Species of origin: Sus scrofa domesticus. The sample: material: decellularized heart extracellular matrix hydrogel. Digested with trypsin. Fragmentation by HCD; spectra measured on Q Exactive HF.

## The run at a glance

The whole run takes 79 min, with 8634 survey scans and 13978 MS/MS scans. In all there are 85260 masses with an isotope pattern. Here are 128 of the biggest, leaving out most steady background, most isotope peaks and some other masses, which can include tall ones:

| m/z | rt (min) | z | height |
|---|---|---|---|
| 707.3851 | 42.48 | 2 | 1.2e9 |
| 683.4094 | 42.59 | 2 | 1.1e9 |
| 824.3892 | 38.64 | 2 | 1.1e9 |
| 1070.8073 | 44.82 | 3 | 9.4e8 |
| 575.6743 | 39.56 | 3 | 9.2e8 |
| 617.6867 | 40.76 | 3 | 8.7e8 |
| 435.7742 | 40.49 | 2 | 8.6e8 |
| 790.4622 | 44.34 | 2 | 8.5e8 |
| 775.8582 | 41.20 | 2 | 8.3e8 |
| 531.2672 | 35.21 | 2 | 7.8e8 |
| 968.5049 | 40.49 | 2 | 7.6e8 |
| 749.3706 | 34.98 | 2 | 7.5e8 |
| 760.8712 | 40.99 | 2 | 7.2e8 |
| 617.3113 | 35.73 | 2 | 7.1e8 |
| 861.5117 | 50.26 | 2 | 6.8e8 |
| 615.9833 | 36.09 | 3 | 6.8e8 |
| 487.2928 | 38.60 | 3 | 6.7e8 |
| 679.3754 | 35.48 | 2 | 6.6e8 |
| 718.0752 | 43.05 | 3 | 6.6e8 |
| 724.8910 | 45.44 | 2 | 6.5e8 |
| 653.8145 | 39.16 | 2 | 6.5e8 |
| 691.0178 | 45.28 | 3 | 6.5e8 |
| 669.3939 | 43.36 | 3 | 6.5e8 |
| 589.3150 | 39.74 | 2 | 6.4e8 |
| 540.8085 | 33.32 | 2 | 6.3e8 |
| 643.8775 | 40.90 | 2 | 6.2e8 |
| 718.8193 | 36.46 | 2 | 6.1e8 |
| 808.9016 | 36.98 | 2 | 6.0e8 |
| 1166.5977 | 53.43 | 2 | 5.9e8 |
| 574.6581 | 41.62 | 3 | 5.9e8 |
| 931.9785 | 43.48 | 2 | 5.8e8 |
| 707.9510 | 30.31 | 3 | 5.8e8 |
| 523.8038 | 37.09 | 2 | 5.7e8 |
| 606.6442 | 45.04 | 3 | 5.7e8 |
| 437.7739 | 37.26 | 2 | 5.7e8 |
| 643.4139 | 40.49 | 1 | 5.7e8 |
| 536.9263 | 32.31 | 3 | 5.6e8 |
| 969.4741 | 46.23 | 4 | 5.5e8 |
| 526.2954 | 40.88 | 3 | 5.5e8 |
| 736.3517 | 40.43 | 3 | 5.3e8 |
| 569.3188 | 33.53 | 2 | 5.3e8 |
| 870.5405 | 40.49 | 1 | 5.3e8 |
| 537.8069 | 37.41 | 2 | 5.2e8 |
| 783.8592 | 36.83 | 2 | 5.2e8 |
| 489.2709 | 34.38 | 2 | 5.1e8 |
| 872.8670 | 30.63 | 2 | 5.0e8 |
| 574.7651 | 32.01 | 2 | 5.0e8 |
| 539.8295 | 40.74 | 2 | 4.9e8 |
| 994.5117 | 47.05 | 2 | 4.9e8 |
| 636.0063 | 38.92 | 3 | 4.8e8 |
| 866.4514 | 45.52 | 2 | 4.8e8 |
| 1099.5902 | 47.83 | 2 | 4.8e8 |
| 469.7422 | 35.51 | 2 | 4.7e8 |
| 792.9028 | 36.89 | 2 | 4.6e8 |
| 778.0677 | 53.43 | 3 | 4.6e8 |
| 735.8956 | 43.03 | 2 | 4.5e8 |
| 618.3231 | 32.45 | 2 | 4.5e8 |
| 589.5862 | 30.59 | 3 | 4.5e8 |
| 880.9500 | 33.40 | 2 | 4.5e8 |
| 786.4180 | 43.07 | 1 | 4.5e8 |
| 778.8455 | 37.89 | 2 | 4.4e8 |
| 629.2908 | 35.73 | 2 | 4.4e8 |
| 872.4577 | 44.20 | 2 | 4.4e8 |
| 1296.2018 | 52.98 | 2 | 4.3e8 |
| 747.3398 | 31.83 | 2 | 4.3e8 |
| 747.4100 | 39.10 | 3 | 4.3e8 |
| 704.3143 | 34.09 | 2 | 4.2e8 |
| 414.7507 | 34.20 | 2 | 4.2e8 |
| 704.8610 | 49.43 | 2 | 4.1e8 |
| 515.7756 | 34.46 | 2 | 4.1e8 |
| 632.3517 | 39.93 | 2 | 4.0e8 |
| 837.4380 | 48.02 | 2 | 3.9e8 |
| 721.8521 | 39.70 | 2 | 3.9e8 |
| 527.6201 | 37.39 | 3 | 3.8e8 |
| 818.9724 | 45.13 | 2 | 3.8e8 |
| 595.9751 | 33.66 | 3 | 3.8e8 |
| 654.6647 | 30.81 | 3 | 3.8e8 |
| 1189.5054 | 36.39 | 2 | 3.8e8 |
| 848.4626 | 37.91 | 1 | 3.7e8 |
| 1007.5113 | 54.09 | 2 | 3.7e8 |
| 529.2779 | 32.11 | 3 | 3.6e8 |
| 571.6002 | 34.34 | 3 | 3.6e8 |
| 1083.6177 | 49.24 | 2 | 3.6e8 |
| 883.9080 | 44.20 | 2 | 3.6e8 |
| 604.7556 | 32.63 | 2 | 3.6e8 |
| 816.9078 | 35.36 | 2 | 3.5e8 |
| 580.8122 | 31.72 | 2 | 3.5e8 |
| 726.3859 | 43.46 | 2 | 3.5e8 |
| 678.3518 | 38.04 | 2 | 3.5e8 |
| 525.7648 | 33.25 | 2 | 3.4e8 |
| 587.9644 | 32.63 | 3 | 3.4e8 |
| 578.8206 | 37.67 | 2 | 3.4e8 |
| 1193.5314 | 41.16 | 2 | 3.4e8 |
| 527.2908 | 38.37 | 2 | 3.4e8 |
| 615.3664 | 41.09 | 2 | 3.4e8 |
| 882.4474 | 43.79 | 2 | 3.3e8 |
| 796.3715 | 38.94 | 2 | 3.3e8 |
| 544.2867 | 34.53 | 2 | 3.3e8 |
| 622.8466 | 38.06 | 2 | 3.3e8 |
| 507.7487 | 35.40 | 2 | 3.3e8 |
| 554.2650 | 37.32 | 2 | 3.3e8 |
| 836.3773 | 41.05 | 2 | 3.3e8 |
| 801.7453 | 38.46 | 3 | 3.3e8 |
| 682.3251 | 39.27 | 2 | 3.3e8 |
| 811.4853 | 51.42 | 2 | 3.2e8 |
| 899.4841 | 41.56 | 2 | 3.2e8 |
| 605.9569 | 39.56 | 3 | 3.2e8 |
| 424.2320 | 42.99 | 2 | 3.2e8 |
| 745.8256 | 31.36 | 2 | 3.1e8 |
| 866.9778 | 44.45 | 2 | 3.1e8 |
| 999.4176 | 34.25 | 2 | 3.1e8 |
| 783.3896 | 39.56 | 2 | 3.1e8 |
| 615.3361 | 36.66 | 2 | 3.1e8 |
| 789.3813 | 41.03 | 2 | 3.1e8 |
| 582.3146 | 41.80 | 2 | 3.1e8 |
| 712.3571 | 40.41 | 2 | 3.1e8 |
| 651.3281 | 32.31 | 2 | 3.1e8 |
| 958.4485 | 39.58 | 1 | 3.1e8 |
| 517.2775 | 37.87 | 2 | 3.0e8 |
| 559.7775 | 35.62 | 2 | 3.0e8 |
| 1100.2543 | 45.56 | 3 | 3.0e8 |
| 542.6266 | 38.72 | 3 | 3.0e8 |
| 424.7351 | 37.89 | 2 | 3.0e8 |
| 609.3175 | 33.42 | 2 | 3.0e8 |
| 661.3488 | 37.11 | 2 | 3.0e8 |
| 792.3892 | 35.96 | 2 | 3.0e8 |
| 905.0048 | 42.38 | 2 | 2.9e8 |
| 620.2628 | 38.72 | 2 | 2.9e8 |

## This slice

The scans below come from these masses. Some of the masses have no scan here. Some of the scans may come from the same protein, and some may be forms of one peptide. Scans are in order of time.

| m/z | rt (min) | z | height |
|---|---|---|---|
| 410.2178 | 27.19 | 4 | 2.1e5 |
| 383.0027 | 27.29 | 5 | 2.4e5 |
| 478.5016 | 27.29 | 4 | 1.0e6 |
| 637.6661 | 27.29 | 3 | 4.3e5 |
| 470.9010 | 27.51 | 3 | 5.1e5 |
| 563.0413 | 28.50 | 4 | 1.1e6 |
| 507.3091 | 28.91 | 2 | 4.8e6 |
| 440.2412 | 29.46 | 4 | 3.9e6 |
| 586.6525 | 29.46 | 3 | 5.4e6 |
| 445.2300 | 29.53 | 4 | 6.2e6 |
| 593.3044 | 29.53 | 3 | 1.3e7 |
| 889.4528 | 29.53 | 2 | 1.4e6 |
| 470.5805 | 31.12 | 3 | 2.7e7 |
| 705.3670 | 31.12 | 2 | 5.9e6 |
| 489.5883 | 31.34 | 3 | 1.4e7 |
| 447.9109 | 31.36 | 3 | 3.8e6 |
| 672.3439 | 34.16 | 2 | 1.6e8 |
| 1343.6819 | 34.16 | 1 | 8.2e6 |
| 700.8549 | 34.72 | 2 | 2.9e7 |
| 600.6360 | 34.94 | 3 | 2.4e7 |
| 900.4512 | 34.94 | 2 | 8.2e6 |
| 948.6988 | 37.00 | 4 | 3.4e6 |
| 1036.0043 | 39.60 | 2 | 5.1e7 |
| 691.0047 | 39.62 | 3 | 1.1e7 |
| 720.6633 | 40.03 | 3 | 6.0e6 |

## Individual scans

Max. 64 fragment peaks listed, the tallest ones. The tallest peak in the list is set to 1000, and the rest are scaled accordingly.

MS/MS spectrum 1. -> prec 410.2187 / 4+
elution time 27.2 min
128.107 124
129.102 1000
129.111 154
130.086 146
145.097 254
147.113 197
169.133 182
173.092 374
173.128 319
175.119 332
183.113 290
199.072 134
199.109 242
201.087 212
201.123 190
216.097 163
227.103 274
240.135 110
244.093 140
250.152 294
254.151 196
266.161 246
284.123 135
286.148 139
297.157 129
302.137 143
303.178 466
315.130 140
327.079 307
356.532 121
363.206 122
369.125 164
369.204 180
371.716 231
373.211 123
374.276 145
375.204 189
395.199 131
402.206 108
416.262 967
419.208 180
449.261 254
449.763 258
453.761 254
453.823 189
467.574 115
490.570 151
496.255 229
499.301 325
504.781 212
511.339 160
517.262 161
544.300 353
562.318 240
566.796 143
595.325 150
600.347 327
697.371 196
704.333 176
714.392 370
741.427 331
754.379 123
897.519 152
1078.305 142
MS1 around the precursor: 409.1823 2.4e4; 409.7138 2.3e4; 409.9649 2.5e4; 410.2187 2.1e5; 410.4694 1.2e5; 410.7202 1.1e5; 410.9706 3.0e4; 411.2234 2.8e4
Ion assignments: 147.113: y1, 374.276: y3, 511.339: y4, 741.427: y6, 897.519: y8, 449.261: y8++, 375.204: y10+++, 201.123: b2, 129.102: y1-H2O, 130.086: y1-NH3, 504.781: y9-H2O++, 183.113: b2-H2O, 254.151: b3-H2O, 173.128: a2, 284.123: internal PEG, 302.137: internal TAE, 315.130: internal AEN, 496.255: internal TEHK, 449.763: y8++ iso1
Best candidate: VTAENPEGVTEHKVK
Assignment confidence: very high

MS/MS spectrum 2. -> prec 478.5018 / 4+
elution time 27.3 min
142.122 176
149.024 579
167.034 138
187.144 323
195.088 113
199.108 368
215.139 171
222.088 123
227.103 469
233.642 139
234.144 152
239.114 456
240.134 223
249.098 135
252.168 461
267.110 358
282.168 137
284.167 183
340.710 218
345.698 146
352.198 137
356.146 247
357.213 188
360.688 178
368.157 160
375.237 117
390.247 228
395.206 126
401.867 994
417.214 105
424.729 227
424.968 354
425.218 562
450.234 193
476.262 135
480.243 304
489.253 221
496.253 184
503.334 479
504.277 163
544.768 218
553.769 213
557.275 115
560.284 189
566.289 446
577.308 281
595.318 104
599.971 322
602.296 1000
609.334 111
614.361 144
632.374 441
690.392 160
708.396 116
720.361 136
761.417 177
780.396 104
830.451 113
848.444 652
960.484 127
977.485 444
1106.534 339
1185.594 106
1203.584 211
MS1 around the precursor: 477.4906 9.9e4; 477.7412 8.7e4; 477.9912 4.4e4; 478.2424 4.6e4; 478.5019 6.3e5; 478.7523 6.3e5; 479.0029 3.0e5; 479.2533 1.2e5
Ion assignments: 234.144: y2, 390.247: y3, 503.334: y4, 252.168: y4++, 632.374: y5, 761.417: y6, 848.444: y7, 424.729: y7++, 977.485: y8, 489.253: y8++, 1106.534: y9, 553.769: y9++, 1203.584: y10, 602.296: y10++, 401.867: y10+++, 780.396: y13++, 566.289: y14+++, 424.968: y14++++, 599.971: y15+++, 215.139: b2, 352.198: b3, 609.334: b5, 708.396: b6, 614.361: y5-H2O, 480.243: y8-H2O++, 544.768: y9-H2O++, 690.392: b6-H2O, 345.698: b6-H2O++, 187.144: a2, 199.108: internal PE-CO, 227.103: internal PE, 239.114: internal TH, 249.098: internal HE-H2O, 267.110: internal HE, 356.146: internal PEE, 357.213: internal EKV, 368.157: internal THE, 395.206: internal HEK, 496.253: internal THEK, 425.218: y14++++ iso1
Best candidate: ITHEKVPEESEELRSK
Assignment confidence: very high

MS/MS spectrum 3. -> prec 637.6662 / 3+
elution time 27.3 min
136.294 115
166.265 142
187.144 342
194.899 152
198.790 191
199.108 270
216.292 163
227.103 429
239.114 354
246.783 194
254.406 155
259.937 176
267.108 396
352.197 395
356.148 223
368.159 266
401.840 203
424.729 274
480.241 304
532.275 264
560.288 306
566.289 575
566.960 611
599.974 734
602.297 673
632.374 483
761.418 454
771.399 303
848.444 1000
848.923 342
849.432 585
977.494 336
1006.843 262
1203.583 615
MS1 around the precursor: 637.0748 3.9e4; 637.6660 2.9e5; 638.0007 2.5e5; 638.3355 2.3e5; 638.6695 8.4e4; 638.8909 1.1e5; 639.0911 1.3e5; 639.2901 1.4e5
The same neutral mass as scan 2, at another charge and at about the same time. The peaks in common include scan 2's y6, y7, y7++, y8, y10, y10++, y14+++ and y15+++.
Ion assignments: 632.374: y5, 761.418: y6, 848.444: y7, 424.729: y7++, 977.494: y8, 1203.583: y10, 602.297: y10++, 848.923: y14++, 566.289: y14+++, 599.974: y15+++, 352.197: b3, 532.275: b9++, 480.241: y8-H2O++, 771.399: y13-H2O++, 187.144: a2, 199.108: internal PE-CO, 227.103: internal PE, 239.114: internal TH, 267.108: internal HE, 356.148: internal PEE, 368.159: internal THE, 849.432: y14++ iso1
Best candidate: ITHEKVPEESEELRSK
Assignment confidence: high

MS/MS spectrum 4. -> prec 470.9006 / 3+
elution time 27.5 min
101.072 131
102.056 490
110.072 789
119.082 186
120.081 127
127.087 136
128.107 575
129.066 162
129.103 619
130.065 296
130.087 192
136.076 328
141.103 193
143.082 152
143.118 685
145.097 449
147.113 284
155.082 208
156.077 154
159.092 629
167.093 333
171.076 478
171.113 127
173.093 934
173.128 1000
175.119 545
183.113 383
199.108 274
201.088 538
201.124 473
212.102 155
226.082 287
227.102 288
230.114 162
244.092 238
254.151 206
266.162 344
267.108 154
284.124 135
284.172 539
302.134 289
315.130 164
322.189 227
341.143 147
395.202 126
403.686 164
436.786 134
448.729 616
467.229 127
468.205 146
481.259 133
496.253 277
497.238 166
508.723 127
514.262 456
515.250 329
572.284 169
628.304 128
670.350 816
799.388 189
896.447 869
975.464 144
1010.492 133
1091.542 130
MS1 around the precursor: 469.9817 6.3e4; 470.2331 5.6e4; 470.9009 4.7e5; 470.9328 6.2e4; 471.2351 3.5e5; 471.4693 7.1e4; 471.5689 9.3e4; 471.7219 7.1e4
Relative to scan 1, this peptide measures about 227.17 Da lighter. Recurring here: scan 1's b2 and y1. Moved by the same mass: scan 1's y4 to 284.172 (y2 here), y6 to 514.262 (y4 here), y8 to 670.350 (y6 here).
Ion assignments: 147.113: y1, 284.172: y2, 514.262: y4, 670.350: y6, 799.388: y7, 896.447: y8, 448.729: y8++, 1010.492: y9, 201.124: b2, 515.250: b5, 129.103: y1-H2O, 130.087: y1-NH3, 266.162: y2-H2O, 395.202: y3-H2O, 496.253: y4-H2O, 183.113: b2-H2O, 254.151: b3-H2O, 497.238: b5-H2O, 173.128: a2, 284.124: internal PEG, 302.134: internal TAE, 315.130: internal AEN, 341.143: internal ENP, 467.229: internal VTEH, 102.056: immonium E, 110.072: immonium H
Best candidate: VTAENPEGVTEHK
Assignment confidence: very high

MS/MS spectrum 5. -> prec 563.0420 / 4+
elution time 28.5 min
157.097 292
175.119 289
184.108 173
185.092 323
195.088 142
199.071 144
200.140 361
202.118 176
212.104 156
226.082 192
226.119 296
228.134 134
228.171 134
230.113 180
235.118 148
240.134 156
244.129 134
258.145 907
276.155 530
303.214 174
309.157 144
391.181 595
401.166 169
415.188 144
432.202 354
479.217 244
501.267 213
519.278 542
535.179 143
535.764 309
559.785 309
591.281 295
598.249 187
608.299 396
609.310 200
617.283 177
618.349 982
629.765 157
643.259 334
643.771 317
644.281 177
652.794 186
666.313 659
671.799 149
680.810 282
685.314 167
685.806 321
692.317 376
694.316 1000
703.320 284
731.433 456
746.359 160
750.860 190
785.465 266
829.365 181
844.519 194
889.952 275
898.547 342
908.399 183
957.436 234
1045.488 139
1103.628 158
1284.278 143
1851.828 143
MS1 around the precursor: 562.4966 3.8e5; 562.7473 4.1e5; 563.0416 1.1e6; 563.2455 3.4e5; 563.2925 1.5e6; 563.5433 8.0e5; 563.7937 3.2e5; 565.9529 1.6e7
Ion assignments: 276.155: y2, 391.181: y3, 519.278: y4, 618.349: y5, 731.433: y6, 844.519: y7, 1103.628: y10, 230.113: b2, 908.399: b8, 617.283: b11++, 652.794: b12++, 703.320: b13++, 258.145: y2-H2O, 501.267: y4-H2O, 212.104: b2-H2O, 309.157: b5-H2O++, 644.281: b12-NH3++, 694.316: b13-H2O++, 750.860: b14-H2O++, 202.118: a2, 228.171: internal VK, 244.129: internal KD
Best candidate: [+57.0215]-ATNKYGTDHTSATLIVKDEK
Assignment confidence: moderate

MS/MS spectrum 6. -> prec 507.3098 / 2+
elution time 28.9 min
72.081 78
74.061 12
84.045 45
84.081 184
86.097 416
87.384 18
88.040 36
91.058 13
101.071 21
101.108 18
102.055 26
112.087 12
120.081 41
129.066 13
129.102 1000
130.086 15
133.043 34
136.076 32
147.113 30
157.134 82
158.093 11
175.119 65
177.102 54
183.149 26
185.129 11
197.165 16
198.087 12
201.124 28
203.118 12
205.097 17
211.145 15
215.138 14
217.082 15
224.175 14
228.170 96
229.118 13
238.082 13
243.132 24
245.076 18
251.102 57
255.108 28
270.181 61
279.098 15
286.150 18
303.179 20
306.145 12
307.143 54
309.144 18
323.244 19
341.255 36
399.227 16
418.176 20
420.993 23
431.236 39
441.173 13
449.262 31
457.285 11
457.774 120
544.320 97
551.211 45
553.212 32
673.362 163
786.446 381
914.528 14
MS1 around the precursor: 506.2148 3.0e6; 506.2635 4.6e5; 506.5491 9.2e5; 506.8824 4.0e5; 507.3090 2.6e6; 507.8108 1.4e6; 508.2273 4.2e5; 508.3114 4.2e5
Ion assignments: 175.119: y1, 303.179: y2, 431.236: y3, 544.320: y4, 673.362: y5, 786.446: y6, 457.774: y7++, 228.170: b2, 341.255: b3, 158.093: y1-NH3, 286.150: y2-NH3, 449.262: y7-NH3++, 211.145: b2-NH3, 323.244: b3-H2O, 215.138: internal LE-CO, 243.132: internal LE, 72.081: immonium V, 84.045: immonium E-H2O, 84.081: immonium K-NH3, 86.097: immonium L/I, 101.071: immonium Q, 101.108: immonium K, 102.055: immonium E, 112.087: immonium R-NH3
Best candidate: VKLEIQQR
Assignment confidence: very high

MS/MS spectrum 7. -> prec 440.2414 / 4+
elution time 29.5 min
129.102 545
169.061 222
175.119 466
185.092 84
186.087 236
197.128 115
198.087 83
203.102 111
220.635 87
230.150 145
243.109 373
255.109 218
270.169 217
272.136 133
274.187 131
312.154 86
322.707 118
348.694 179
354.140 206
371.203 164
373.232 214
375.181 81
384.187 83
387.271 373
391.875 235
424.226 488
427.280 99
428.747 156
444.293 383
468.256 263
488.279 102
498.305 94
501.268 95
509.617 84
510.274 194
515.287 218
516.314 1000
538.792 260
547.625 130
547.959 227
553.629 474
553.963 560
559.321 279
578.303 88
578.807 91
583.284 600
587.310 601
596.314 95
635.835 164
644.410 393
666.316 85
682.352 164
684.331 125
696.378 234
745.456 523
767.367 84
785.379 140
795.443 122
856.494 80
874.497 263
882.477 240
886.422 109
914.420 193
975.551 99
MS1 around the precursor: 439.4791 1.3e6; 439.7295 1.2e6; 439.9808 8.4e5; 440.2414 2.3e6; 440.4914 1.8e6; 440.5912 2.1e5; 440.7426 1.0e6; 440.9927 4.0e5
Ion assignments: 175.119: y1, 274.187: y2, 387.271: y3, 516.314: y4, 644.410: y5, 322.707: y5++, 745.456: y6, 373.232: y6++, 874.497: y7, 975.551: y8, 488.279: y8++, 596.314: y10++, 515.287: y13+++, 553.629: y14+++, 371.203: b3, 468.256: b4, 682.352: b6, 498.305: y4-H2O, 856.494: y7-H2O, 428.747: y7-H2O++, 587.310: y10-H2O++, 185.092: internal TT-H2O, 197.128: internal PV, 203.102: internal TT, 230.150: internal TK, 272.136: internal DR, 312.154: internal PVD, 553.963: y14+++ iso1
Best candidate: VDRPVDTTETKEIVR
Assignment confidence: very high
Further peaks fit a co-eluting peptide: EGGQLPPGHSVHDGVLR (4+), giving 444.293: y4, 559.321: y5, 696.378: y6, 795.443: y7, 882.477: y8

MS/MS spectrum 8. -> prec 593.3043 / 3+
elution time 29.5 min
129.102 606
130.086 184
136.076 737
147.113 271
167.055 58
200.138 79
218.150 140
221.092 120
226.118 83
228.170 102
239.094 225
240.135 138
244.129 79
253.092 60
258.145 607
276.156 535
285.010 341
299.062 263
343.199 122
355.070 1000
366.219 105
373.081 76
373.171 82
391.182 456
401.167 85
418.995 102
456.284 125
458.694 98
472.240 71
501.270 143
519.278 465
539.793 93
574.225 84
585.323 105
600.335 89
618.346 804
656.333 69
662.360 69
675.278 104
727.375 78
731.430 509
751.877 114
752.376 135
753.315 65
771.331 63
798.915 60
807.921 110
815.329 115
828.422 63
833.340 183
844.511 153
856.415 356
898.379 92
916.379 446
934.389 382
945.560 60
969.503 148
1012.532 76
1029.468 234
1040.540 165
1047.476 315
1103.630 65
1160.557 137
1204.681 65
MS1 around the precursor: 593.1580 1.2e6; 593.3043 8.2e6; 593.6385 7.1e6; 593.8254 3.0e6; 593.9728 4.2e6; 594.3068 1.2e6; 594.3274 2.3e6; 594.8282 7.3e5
Ion assignments: 147.113: y1, 276.156: y2, 391.182: y3, 519.278: y4, 618.346: y5, 731.430: y6, 366.219: y6++, 844.511: y7, 945.560: y8, 1103.630: y10, 1204.681: y11, 807.921: y15++, 221.092: b2, 574.225: b5, 675.278: b6, 833.340: b8, 934.389: b9, 1047.476: b10, 1160.557: b11, 751.877: b14++, 129.102: y1-H2O, 130.086: y1-NH3, 258.145: y2-H2O, 373.171: y3-H2O, 501.270: y4-H2O, 600.335: y5-H2O, 798.915: y15-H2O++, 815.329: b8-H2O, 916.379: b9-H2O, 458.694: b9-H2O++, 1029.468: b10-H2O, 228.170: internal VK, 244.129: internal KD, 253.092: internal DH, 343.199: internal VKD, 456.284: internal IVKD, 472.240: internal VKDE, 136.076: immonium Y, 752.376: b14++ iso1
Best candidate: YGTDHTSATLIVKDEK
Assignment confidence: very high

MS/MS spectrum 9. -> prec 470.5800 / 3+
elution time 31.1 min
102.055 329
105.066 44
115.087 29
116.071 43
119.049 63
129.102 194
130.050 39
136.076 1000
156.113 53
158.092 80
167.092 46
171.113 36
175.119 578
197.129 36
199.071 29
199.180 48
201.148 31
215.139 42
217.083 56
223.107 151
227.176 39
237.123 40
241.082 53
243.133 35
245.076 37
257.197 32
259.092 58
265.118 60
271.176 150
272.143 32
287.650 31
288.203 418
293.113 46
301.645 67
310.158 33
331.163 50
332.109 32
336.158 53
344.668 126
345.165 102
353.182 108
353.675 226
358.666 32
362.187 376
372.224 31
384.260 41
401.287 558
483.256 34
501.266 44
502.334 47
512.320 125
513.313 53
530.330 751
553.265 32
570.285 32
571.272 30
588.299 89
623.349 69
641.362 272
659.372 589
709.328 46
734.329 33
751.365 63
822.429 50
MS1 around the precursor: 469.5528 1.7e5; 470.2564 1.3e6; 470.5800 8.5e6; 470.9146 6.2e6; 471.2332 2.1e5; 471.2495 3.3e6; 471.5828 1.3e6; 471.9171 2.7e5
Ion assignments: 175.119: y1, 288.203: y2, 401.287: y3, 201.148: y3++, 530.330: y4, 659.372: y5, 822.429: y6, 257.197: b2, 129.102: b2++, 372.224: b3, 501.266: b4, 588.299: b5, 751.365: b6, 158.092: y1-NH3, 271.176: y2-NH3, 384.260: y3-NH3, 512.320: y4-H2O, 641.362: y5-H2O, 483.256: b4-H2O, 570.285: b5-H2O, 571.272: b5-NH3, 734.329: b6-NH3, 199.071: internal ES-H2O, 199.180: internal LL-CO, 215.139: internal EL-CO, 217.083: internal ES, 227.176: internal LL, 241.082: internal EE-H2O, 243.133: internal EL, 245.076: internal DE, 259.092: internal EE, 265.118: internal YE-CO, 293.113: internal YE, 332.109: internal DES, 102.055: immonium E, 136.076: immonium Y
Best candidate: KKDESYEELLR
Assignment confidence: very high

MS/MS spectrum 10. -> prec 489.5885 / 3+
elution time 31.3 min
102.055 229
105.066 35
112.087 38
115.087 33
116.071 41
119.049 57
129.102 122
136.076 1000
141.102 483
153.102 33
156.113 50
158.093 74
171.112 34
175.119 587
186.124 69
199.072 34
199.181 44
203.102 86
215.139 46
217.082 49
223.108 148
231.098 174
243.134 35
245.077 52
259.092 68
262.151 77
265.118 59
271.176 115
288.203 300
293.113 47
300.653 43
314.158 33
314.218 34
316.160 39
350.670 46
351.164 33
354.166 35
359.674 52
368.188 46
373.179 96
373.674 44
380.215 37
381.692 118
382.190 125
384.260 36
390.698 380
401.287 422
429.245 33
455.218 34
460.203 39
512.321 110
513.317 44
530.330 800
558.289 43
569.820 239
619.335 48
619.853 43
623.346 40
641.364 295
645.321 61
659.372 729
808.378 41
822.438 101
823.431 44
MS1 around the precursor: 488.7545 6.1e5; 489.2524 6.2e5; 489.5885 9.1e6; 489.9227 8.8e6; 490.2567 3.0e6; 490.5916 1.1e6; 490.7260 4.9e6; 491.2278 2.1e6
Relative to scan 9, the neutral mass is about 57.03 Da heavier. Shared peaks include scan 9's y1, y2, y3, y4, y5 and y6. Moved by the same mass: scan 9's b2 to 314.218, b3 to 429.245, b4 to 558.289, b5 to 645.321, b6 to 808.378.
Ion assignments: 175.119: y1, 288.203: y2, 401.287: y3, 530.330: y4, 659.372: y5, 822.438: y6, 186.124: b1, 314.218: b2, 429.245: b3, 558.289: b4, 645.321: b5, 808.378: b6, 158.093: y1-NH3, 271.176: y2-NH3, 384.260: y3-NH3, 512.321: y4-H2O, 641.364: y5-H2O, 314.158: b5-H2O++, 199.072: internal ES-H2O, 215.139: internal EL-CO, 217.082: internal ES, 231.098: internal EE-CO, 243.134: internal EL, 245.077: internal DE, 259.092: internal EE, 265.118: internal YE-CO, 293.113: internal YE, 460.203: internal KDES, 102.055: immonium E, 112.087: immonium R-NH3, 136.076: immonium Y
Best candidate: [+57.0215]-KKDESYEELLR
Assignment confidence: moderate

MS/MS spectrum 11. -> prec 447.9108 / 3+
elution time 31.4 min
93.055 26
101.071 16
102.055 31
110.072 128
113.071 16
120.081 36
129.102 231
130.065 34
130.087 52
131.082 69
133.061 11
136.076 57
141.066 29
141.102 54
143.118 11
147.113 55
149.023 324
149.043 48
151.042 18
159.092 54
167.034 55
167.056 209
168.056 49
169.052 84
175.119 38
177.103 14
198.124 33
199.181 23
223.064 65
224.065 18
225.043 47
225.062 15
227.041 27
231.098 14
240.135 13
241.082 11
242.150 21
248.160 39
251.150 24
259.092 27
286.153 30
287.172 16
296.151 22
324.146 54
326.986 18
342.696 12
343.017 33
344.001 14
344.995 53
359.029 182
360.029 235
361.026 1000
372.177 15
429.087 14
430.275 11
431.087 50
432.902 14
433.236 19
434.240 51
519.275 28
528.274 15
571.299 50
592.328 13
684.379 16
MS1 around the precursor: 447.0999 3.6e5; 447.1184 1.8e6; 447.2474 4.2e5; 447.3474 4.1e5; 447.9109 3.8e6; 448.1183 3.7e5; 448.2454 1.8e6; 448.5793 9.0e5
Ion assignments: 147.113: y1, 248.160: y2, 434.240: y3, 571.299: y4, 286.153: y4++, 684.379: y5, 342.696: y5++, 592.328: y9++, 287.172: b2, 129.102: y1-H2O, 130.087: y1-NH3, 519.275: y8-H2O++, 131.082: a1, 102.055: immonium E, 110.072: immonium H, 159.092: immonium W
Best candidate: [+57.0215]-TKEELLHWTK
Assignment confidence: moderate

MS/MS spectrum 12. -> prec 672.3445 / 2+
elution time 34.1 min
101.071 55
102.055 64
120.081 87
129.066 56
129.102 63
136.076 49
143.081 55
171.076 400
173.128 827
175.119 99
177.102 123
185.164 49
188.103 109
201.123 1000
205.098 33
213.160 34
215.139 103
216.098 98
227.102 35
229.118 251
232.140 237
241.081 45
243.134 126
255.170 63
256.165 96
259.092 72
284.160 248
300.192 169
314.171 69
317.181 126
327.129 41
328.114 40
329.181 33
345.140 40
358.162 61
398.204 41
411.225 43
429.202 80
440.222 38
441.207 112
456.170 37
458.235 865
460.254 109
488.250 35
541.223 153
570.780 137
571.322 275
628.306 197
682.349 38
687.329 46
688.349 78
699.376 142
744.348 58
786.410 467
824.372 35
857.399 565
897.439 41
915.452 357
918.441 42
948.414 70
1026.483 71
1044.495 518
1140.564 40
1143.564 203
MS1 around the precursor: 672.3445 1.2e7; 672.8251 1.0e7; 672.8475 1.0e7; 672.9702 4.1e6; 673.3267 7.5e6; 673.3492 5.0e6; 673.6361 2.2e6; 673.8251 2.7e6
Ion assignments: 175.119: y1, 232.140: y2, 458.235: y4, 571.322: y5, 699.376: y6, 786.410: y7, 915.452: y8, 1044.495: y9, 1143.564: y10, 201.123: b2, 300.192: b3, 440.222: y4-H2O, 441.207: y4-NH3, 682.349: y6-NH3, 897.439: y8-H2O, 1026.483: y9-H2O, 411.225: b4-H2O, 173.128: a2, 185.164: internal LV-CO, 188.103: internal SQ-CO, 213.160: internal LV, 216.098: internal SQ, 227.102: internal PE, 229.118: internal VE, 241.081: internal EE-H2O, 259.092: internal EE, 327.129: internal ESQ-H2O, 329.181: internal SQL, 345.140: internal ESQ, 358.162: internal VEE, 101.071: immonium Q, 102.055: immonium E
Best candidate: SLVEESQLPEGR
Assignment confidence: very high

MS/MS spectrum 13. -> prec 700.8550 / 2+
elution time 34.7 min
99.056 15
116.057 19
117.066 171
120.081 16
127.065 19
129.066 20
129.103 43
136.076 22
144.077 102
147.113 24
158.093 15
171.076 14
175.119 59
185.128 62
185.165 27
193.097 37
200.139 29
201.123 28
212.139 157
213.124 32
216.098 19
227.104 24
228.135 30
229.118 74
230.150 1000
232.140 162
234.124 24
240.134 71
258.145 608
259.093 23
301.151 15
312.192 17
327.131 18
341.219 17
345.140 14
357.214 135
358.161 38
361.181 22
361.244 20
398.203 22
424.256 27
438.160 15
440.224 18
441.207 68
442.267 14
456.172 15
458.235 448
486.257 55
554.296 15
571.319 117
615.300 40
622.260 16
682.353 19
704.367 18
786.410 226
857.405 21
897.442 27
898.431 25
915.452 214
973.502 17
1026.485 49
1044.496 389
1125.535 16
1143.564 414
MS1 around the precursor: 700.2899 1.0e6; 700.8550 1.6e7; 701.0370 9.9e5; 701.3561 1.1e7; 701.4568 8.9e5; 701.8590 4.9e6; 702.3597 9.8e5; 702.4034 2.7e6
Relative to scan 12, this peptide measures about 57.02 Da heavier. Recurring here: that scan's y1, y2, y4, y5, y7, y8, y9 and y10. Moved by the same mass: scan 12's b2 to 258.145, b3 to 357.214.
Ion assignments: 175.119: y1, 232.140: y2, 361.181: y3, 458.235: y4, 571.319: y5, 786.410: y7, 915.452: y8, 1044.496: y9, 1143.564: y10, 258.145: b2, 357.214: b3, 486.257: b4, 615.300: b5, 158.093: y1-NH3, 440.224: y4-H2O, 441.207: y4-NH3, 554.296: y5-NH3, 682.353: y6-NH3, 897.442: y8-H2O, 898.431: y8-NH3, 1026.485: y9-H2O, 240.134: b2-H2O, 117.066: a1, 230.150: a2, 201.123: internal VE-CO, 216.098: internal SQ, 227.104: internal PE, 229.118: internal VE, 259.093: internal EE, 327.131: internal ESQ-H2O, 345.140: internal ESQ, 358.161: internal VEE
Best candidate: [+57.0215]-SLVEESQLPEGR
Assignment confidence: moderate

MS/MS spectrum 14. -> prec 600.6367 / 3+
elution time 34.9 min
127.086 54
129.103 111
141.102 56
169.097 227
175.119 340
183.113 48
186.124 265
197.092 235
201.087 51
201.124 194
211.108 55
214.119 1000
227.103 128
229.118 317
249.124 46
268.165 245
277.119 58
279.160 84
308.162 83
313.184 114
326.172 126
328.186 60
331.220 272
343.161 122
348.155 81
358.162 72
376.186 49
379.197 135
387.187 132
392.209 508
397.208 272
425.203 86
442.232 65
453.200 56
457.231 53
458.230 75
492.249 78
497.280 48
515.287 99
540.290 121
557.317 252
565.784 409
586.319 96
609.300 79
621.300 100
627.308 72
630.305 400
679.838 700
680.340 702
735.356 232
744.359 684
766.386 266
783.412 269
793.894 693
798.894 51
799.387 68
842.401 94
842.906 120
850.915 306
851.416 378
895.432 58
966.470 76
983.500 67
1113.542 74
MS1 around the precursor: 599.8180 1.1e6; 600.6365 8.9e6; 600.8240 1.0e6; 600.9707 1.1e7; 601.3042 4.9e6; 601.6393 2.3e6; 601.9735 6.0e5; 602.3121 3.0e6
Ion assignments: 175.119: y1, 331.220: y2, 557.317: y4, 279.160: y4++, 783.412: y6, 392.209: y6++, 492.249: y8++, 565.784: y9++, 630.305: y10++, 679.838: y11++, 744.359: y12++, 793.894: y13++, 850.915: y14++, 214.119: b2, 313.184: b3, 442.232: b4, 540.290: y4-NH3, 766.386: y6-NH3, 895.432: y7-NH3, 966.470: y8-NH3, 1113.542: y9-NH3, 621.300: y10-H2O++, 735.356: y12-H2O++, 842.401: y14-NH3++, 197.092: b2-NH3, 425.203: b4-NH3, 186.124: a2, 201.087: internal AE, 201.124: internal VE-CO, 211.108: internal VE-H2O, 227.103: internal EP, 229.118: internal VE, 249.124: internal EF-CO, 277.119: internal EF, 328.186: internal VEV, 343.161: internal NVE, 348.155: internal EFA, 358.162: internal EVE, 376.186: internal VEF, 453.200: internal EPEP, 457.231: internal VEVE, 609.300: internal PEPER, 680.340: y11++ iso1, 842.906: y14-NH3++ iso1, 851.416: y14++ iso1
Best candidate: VNVEVEFAEPEPERR
Assignment confidence: very high

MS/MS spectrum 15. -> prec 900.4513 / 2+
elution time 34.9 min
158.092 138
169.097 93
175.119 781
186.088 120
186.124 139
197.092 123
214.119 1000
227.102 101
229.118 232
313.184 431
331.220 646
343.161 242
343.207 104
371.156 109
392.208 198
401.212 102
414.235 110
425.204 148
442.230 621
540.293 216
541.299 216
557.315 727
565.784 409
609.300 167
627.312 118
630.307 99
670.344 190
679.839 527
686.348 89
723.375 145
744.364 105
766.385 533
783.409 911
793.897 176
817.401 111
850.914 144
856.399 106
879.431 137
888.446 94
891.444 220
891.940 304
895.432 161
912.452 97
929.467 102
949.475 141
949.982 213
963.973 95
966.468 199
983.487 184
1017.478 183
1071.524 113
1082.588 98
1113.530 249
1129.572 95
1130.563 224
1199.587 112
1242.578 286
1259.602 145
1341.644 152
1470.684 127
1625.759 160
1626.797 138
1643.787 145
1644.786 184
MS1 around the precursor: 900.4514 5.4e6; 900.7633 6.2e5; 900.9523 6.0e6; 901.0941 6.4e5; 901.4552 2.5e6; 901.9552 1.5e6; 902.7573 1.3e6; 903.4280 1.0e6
The same neutral mass as scan 14, in a different charge state and at about the same time. Recurring here: that scan's y4, y6, y9++, y10++, y11++, y12++, y13++ and y14++.
Ion assignments: 175.119: y1, 331.220: y2, 557.315: y4, 686.348: y5, 783.409: y6, 912.452: y7, 983.487: y8, 1130.563: y9, 565.784: y9++, 1259.602: y10, 630.307: y10++, 679.839: y11++, 744.364: y12++, 793.897: y13++, 850.914: y14++, 214.119: b2, 313.184: b3, 442.230: b4, 541.299: b5, 670.344: b6, 817.401: b7, 888.446: b8, 1017.478: b9, 1625.759: b14, 158.092: y1-NH3, 540.293: y4-NH3, 766.385: y6-NH3, 895.432: y7-NH3, 966.468: y8-NH3, 1113.530: y9-NH3, 1242.578: y10-NH3, 1341.644: y11-NH3, 1470.684: y12-NH3, 197.092: b2-NH3, 425.204: b4-NH3, 186.124: a2, 414.235: a4, 891.444: parent-H2O++, 891.940: parent-NH3++, 227.102: internal EP, 229.118: internal VE, 343.161: internal NVE, 609.300: internal PEPER
Best candidate: VNVEVEFAEPEPERR
Assignment confidence: very high

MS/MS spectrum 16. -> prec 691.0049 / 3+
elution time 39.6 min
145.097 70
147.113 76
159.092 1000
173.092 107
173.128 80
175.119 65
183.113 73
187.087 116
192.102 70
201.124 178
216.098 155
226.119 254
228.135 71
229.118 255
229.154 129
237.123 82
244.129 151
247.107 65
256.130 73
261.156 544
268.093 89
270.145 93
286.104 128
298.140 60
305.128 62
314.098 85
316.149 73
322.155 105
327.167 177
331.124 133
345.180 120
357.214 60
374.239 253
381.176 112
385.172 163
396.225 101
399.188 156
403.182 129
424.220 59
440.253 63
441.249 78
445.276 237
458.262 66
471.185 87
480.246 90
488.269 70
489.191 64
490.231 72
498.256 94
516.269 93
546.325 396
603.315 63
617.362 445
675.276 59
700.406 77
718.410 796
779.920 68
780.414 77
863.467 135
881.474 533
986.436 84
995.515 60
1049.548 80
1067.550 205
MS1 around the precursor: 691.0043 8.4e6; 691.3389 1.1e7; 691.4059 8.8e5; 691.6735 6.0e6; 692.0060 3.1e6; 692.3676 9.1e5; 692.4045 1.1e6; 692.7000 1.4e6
Ion assignments: 147.113: y1, 261.156: y2, 374.239: y3, 445.276: y4, 546.325: y5, 617.362: y6, 718.410: y7, 881.474: y8, 1067.550: y9, 229.118: b2, 316.149: b3, 516.269: b5, 244.129: y2-NH3, 357.214: y3-NH3, 700.406: y7-H2O, 863.467: y8-H2O, 1049.548: y9-H2O, 298.140: b3-H2O, 399.188: b4-H2O, 498.256: b5-H2O, 986.436: b10-H2O, 201.124: a2, 488.269: a5, 145.097: internal TA-CO, 173.092: internal TA, 216.098: internal SQ, 228.135: internal IN, 331.124: internal SQD, 403.182: internal DSTV, 159.092: immonium W
Best candidate: IDSTVSQDSAWYTATAINK
Assignment confidence: very high

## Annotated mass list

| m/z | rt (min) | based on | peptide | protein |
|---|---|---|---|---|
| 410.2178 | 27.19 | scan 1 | VTAENPEGVTEHKVK | Titin (A0A8D0P1X1) |
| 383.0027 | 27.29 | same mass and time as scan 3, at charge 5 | ITHEKVPEESEELRSK | Titin (A0A8D0P1X1) |
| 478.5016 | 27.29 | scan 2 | ITHEKVPEESEELRSK | Titin (A0A8D0P1X1) |
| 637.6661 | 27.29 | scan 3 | ITHEKVPEESEELRSK | Titin (A0A8D0P1X1) |
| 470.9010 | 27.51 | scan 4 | VTAENPEGVTEHK | Titin (A0A8D0P1X1) |
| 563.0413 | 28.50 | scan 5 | [+57.0215]-ATNKYGTDHTSATLIVKDEK (uncertain) | Titin (A0A8D0P1X1), if the peptide is right |
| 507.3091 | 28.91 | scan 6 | VKLEIQQR | Titin (A0A8D0P1X1) |
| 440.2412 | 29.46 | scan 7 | VDRPVDTTETKEIVR | Titin (A0A8D0P1X1) |
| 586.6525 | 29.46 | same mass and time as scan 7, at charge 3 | VDRPVDTTETKEIVR | Titin (A0A8D0P1X1) |
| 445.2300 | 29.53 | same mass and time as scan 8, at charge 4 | YGTDHTSATLIVKDEK | Titin (A0A8D0P1X1) |
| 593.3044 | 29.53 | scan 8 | YGTDHTSATLIVKDEK | Titin (A0A8D0P1X1) |
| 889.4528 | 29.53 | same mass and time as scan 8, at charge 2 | YGTDHTSATLIVKDEK | Titin (A0A8D0P1X1) |
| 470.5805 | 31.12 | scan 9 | KKDESYEELLR | Titin (A0A8D0P1X1) |
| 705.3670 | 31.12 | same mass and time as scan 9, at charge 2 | KKDESYEELLR | Titin (A0A8D0P1X1) |
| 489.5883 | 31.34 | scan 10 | [+57.0215]-KKDESYEELLR (uncertain) | Titin (A0A8D0P1X1), if the peptide is right |
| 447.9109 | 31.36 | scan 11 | [+57.0215]-TKEELLHWTK (uncertain) | Titin (A0A8D0P1X1), if the peptide is right |
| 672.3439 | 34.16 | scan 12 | SLVEESQLPEGR | Titin (A0A8D0P1X1) |
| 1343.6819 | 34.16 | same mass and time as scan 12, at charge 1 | SLVEESQLPEGR | Titin (A0A8D0P1X1) |
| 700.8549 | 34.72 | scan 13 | [+57.0215]-SLVEESQLPEGR (uncertain) | Titin (A0A8D0P1X1), if the peptide is right |
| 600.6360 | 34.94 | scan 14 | VNVEVEFAEPEPERR | Titin (A0A8D0P1X1) |
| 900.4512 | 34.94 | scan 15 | VNVEVEFAEPEPERR | Titin (A0A8D0P1X1) |
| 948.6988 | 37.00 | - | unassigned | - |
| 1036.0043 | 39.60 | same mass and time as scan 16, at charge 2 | IDSTVSQDSAWYTATAINK | Titin (A0A8D0P1X1) |
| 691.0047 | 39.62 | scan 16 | IDSTVSQDSAWYTATAINK | Titin (A0A8D0P1X1) |
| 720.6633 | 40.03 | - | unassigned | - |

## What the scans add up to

- Scans 1, 2, 3, 4, 6, 7, 8, 9, 12, 14, 15 and 16: 10 peptides of Titin (A0A8D0P1X1). These scans cover residues 1567-1585, 1595-1609, 1733-1760, 1862-1882, 1914-1928, 1935-1950 and 1972-1982 of its 27034 residues. Scans 5, 10, 11 and 13 may belong here too.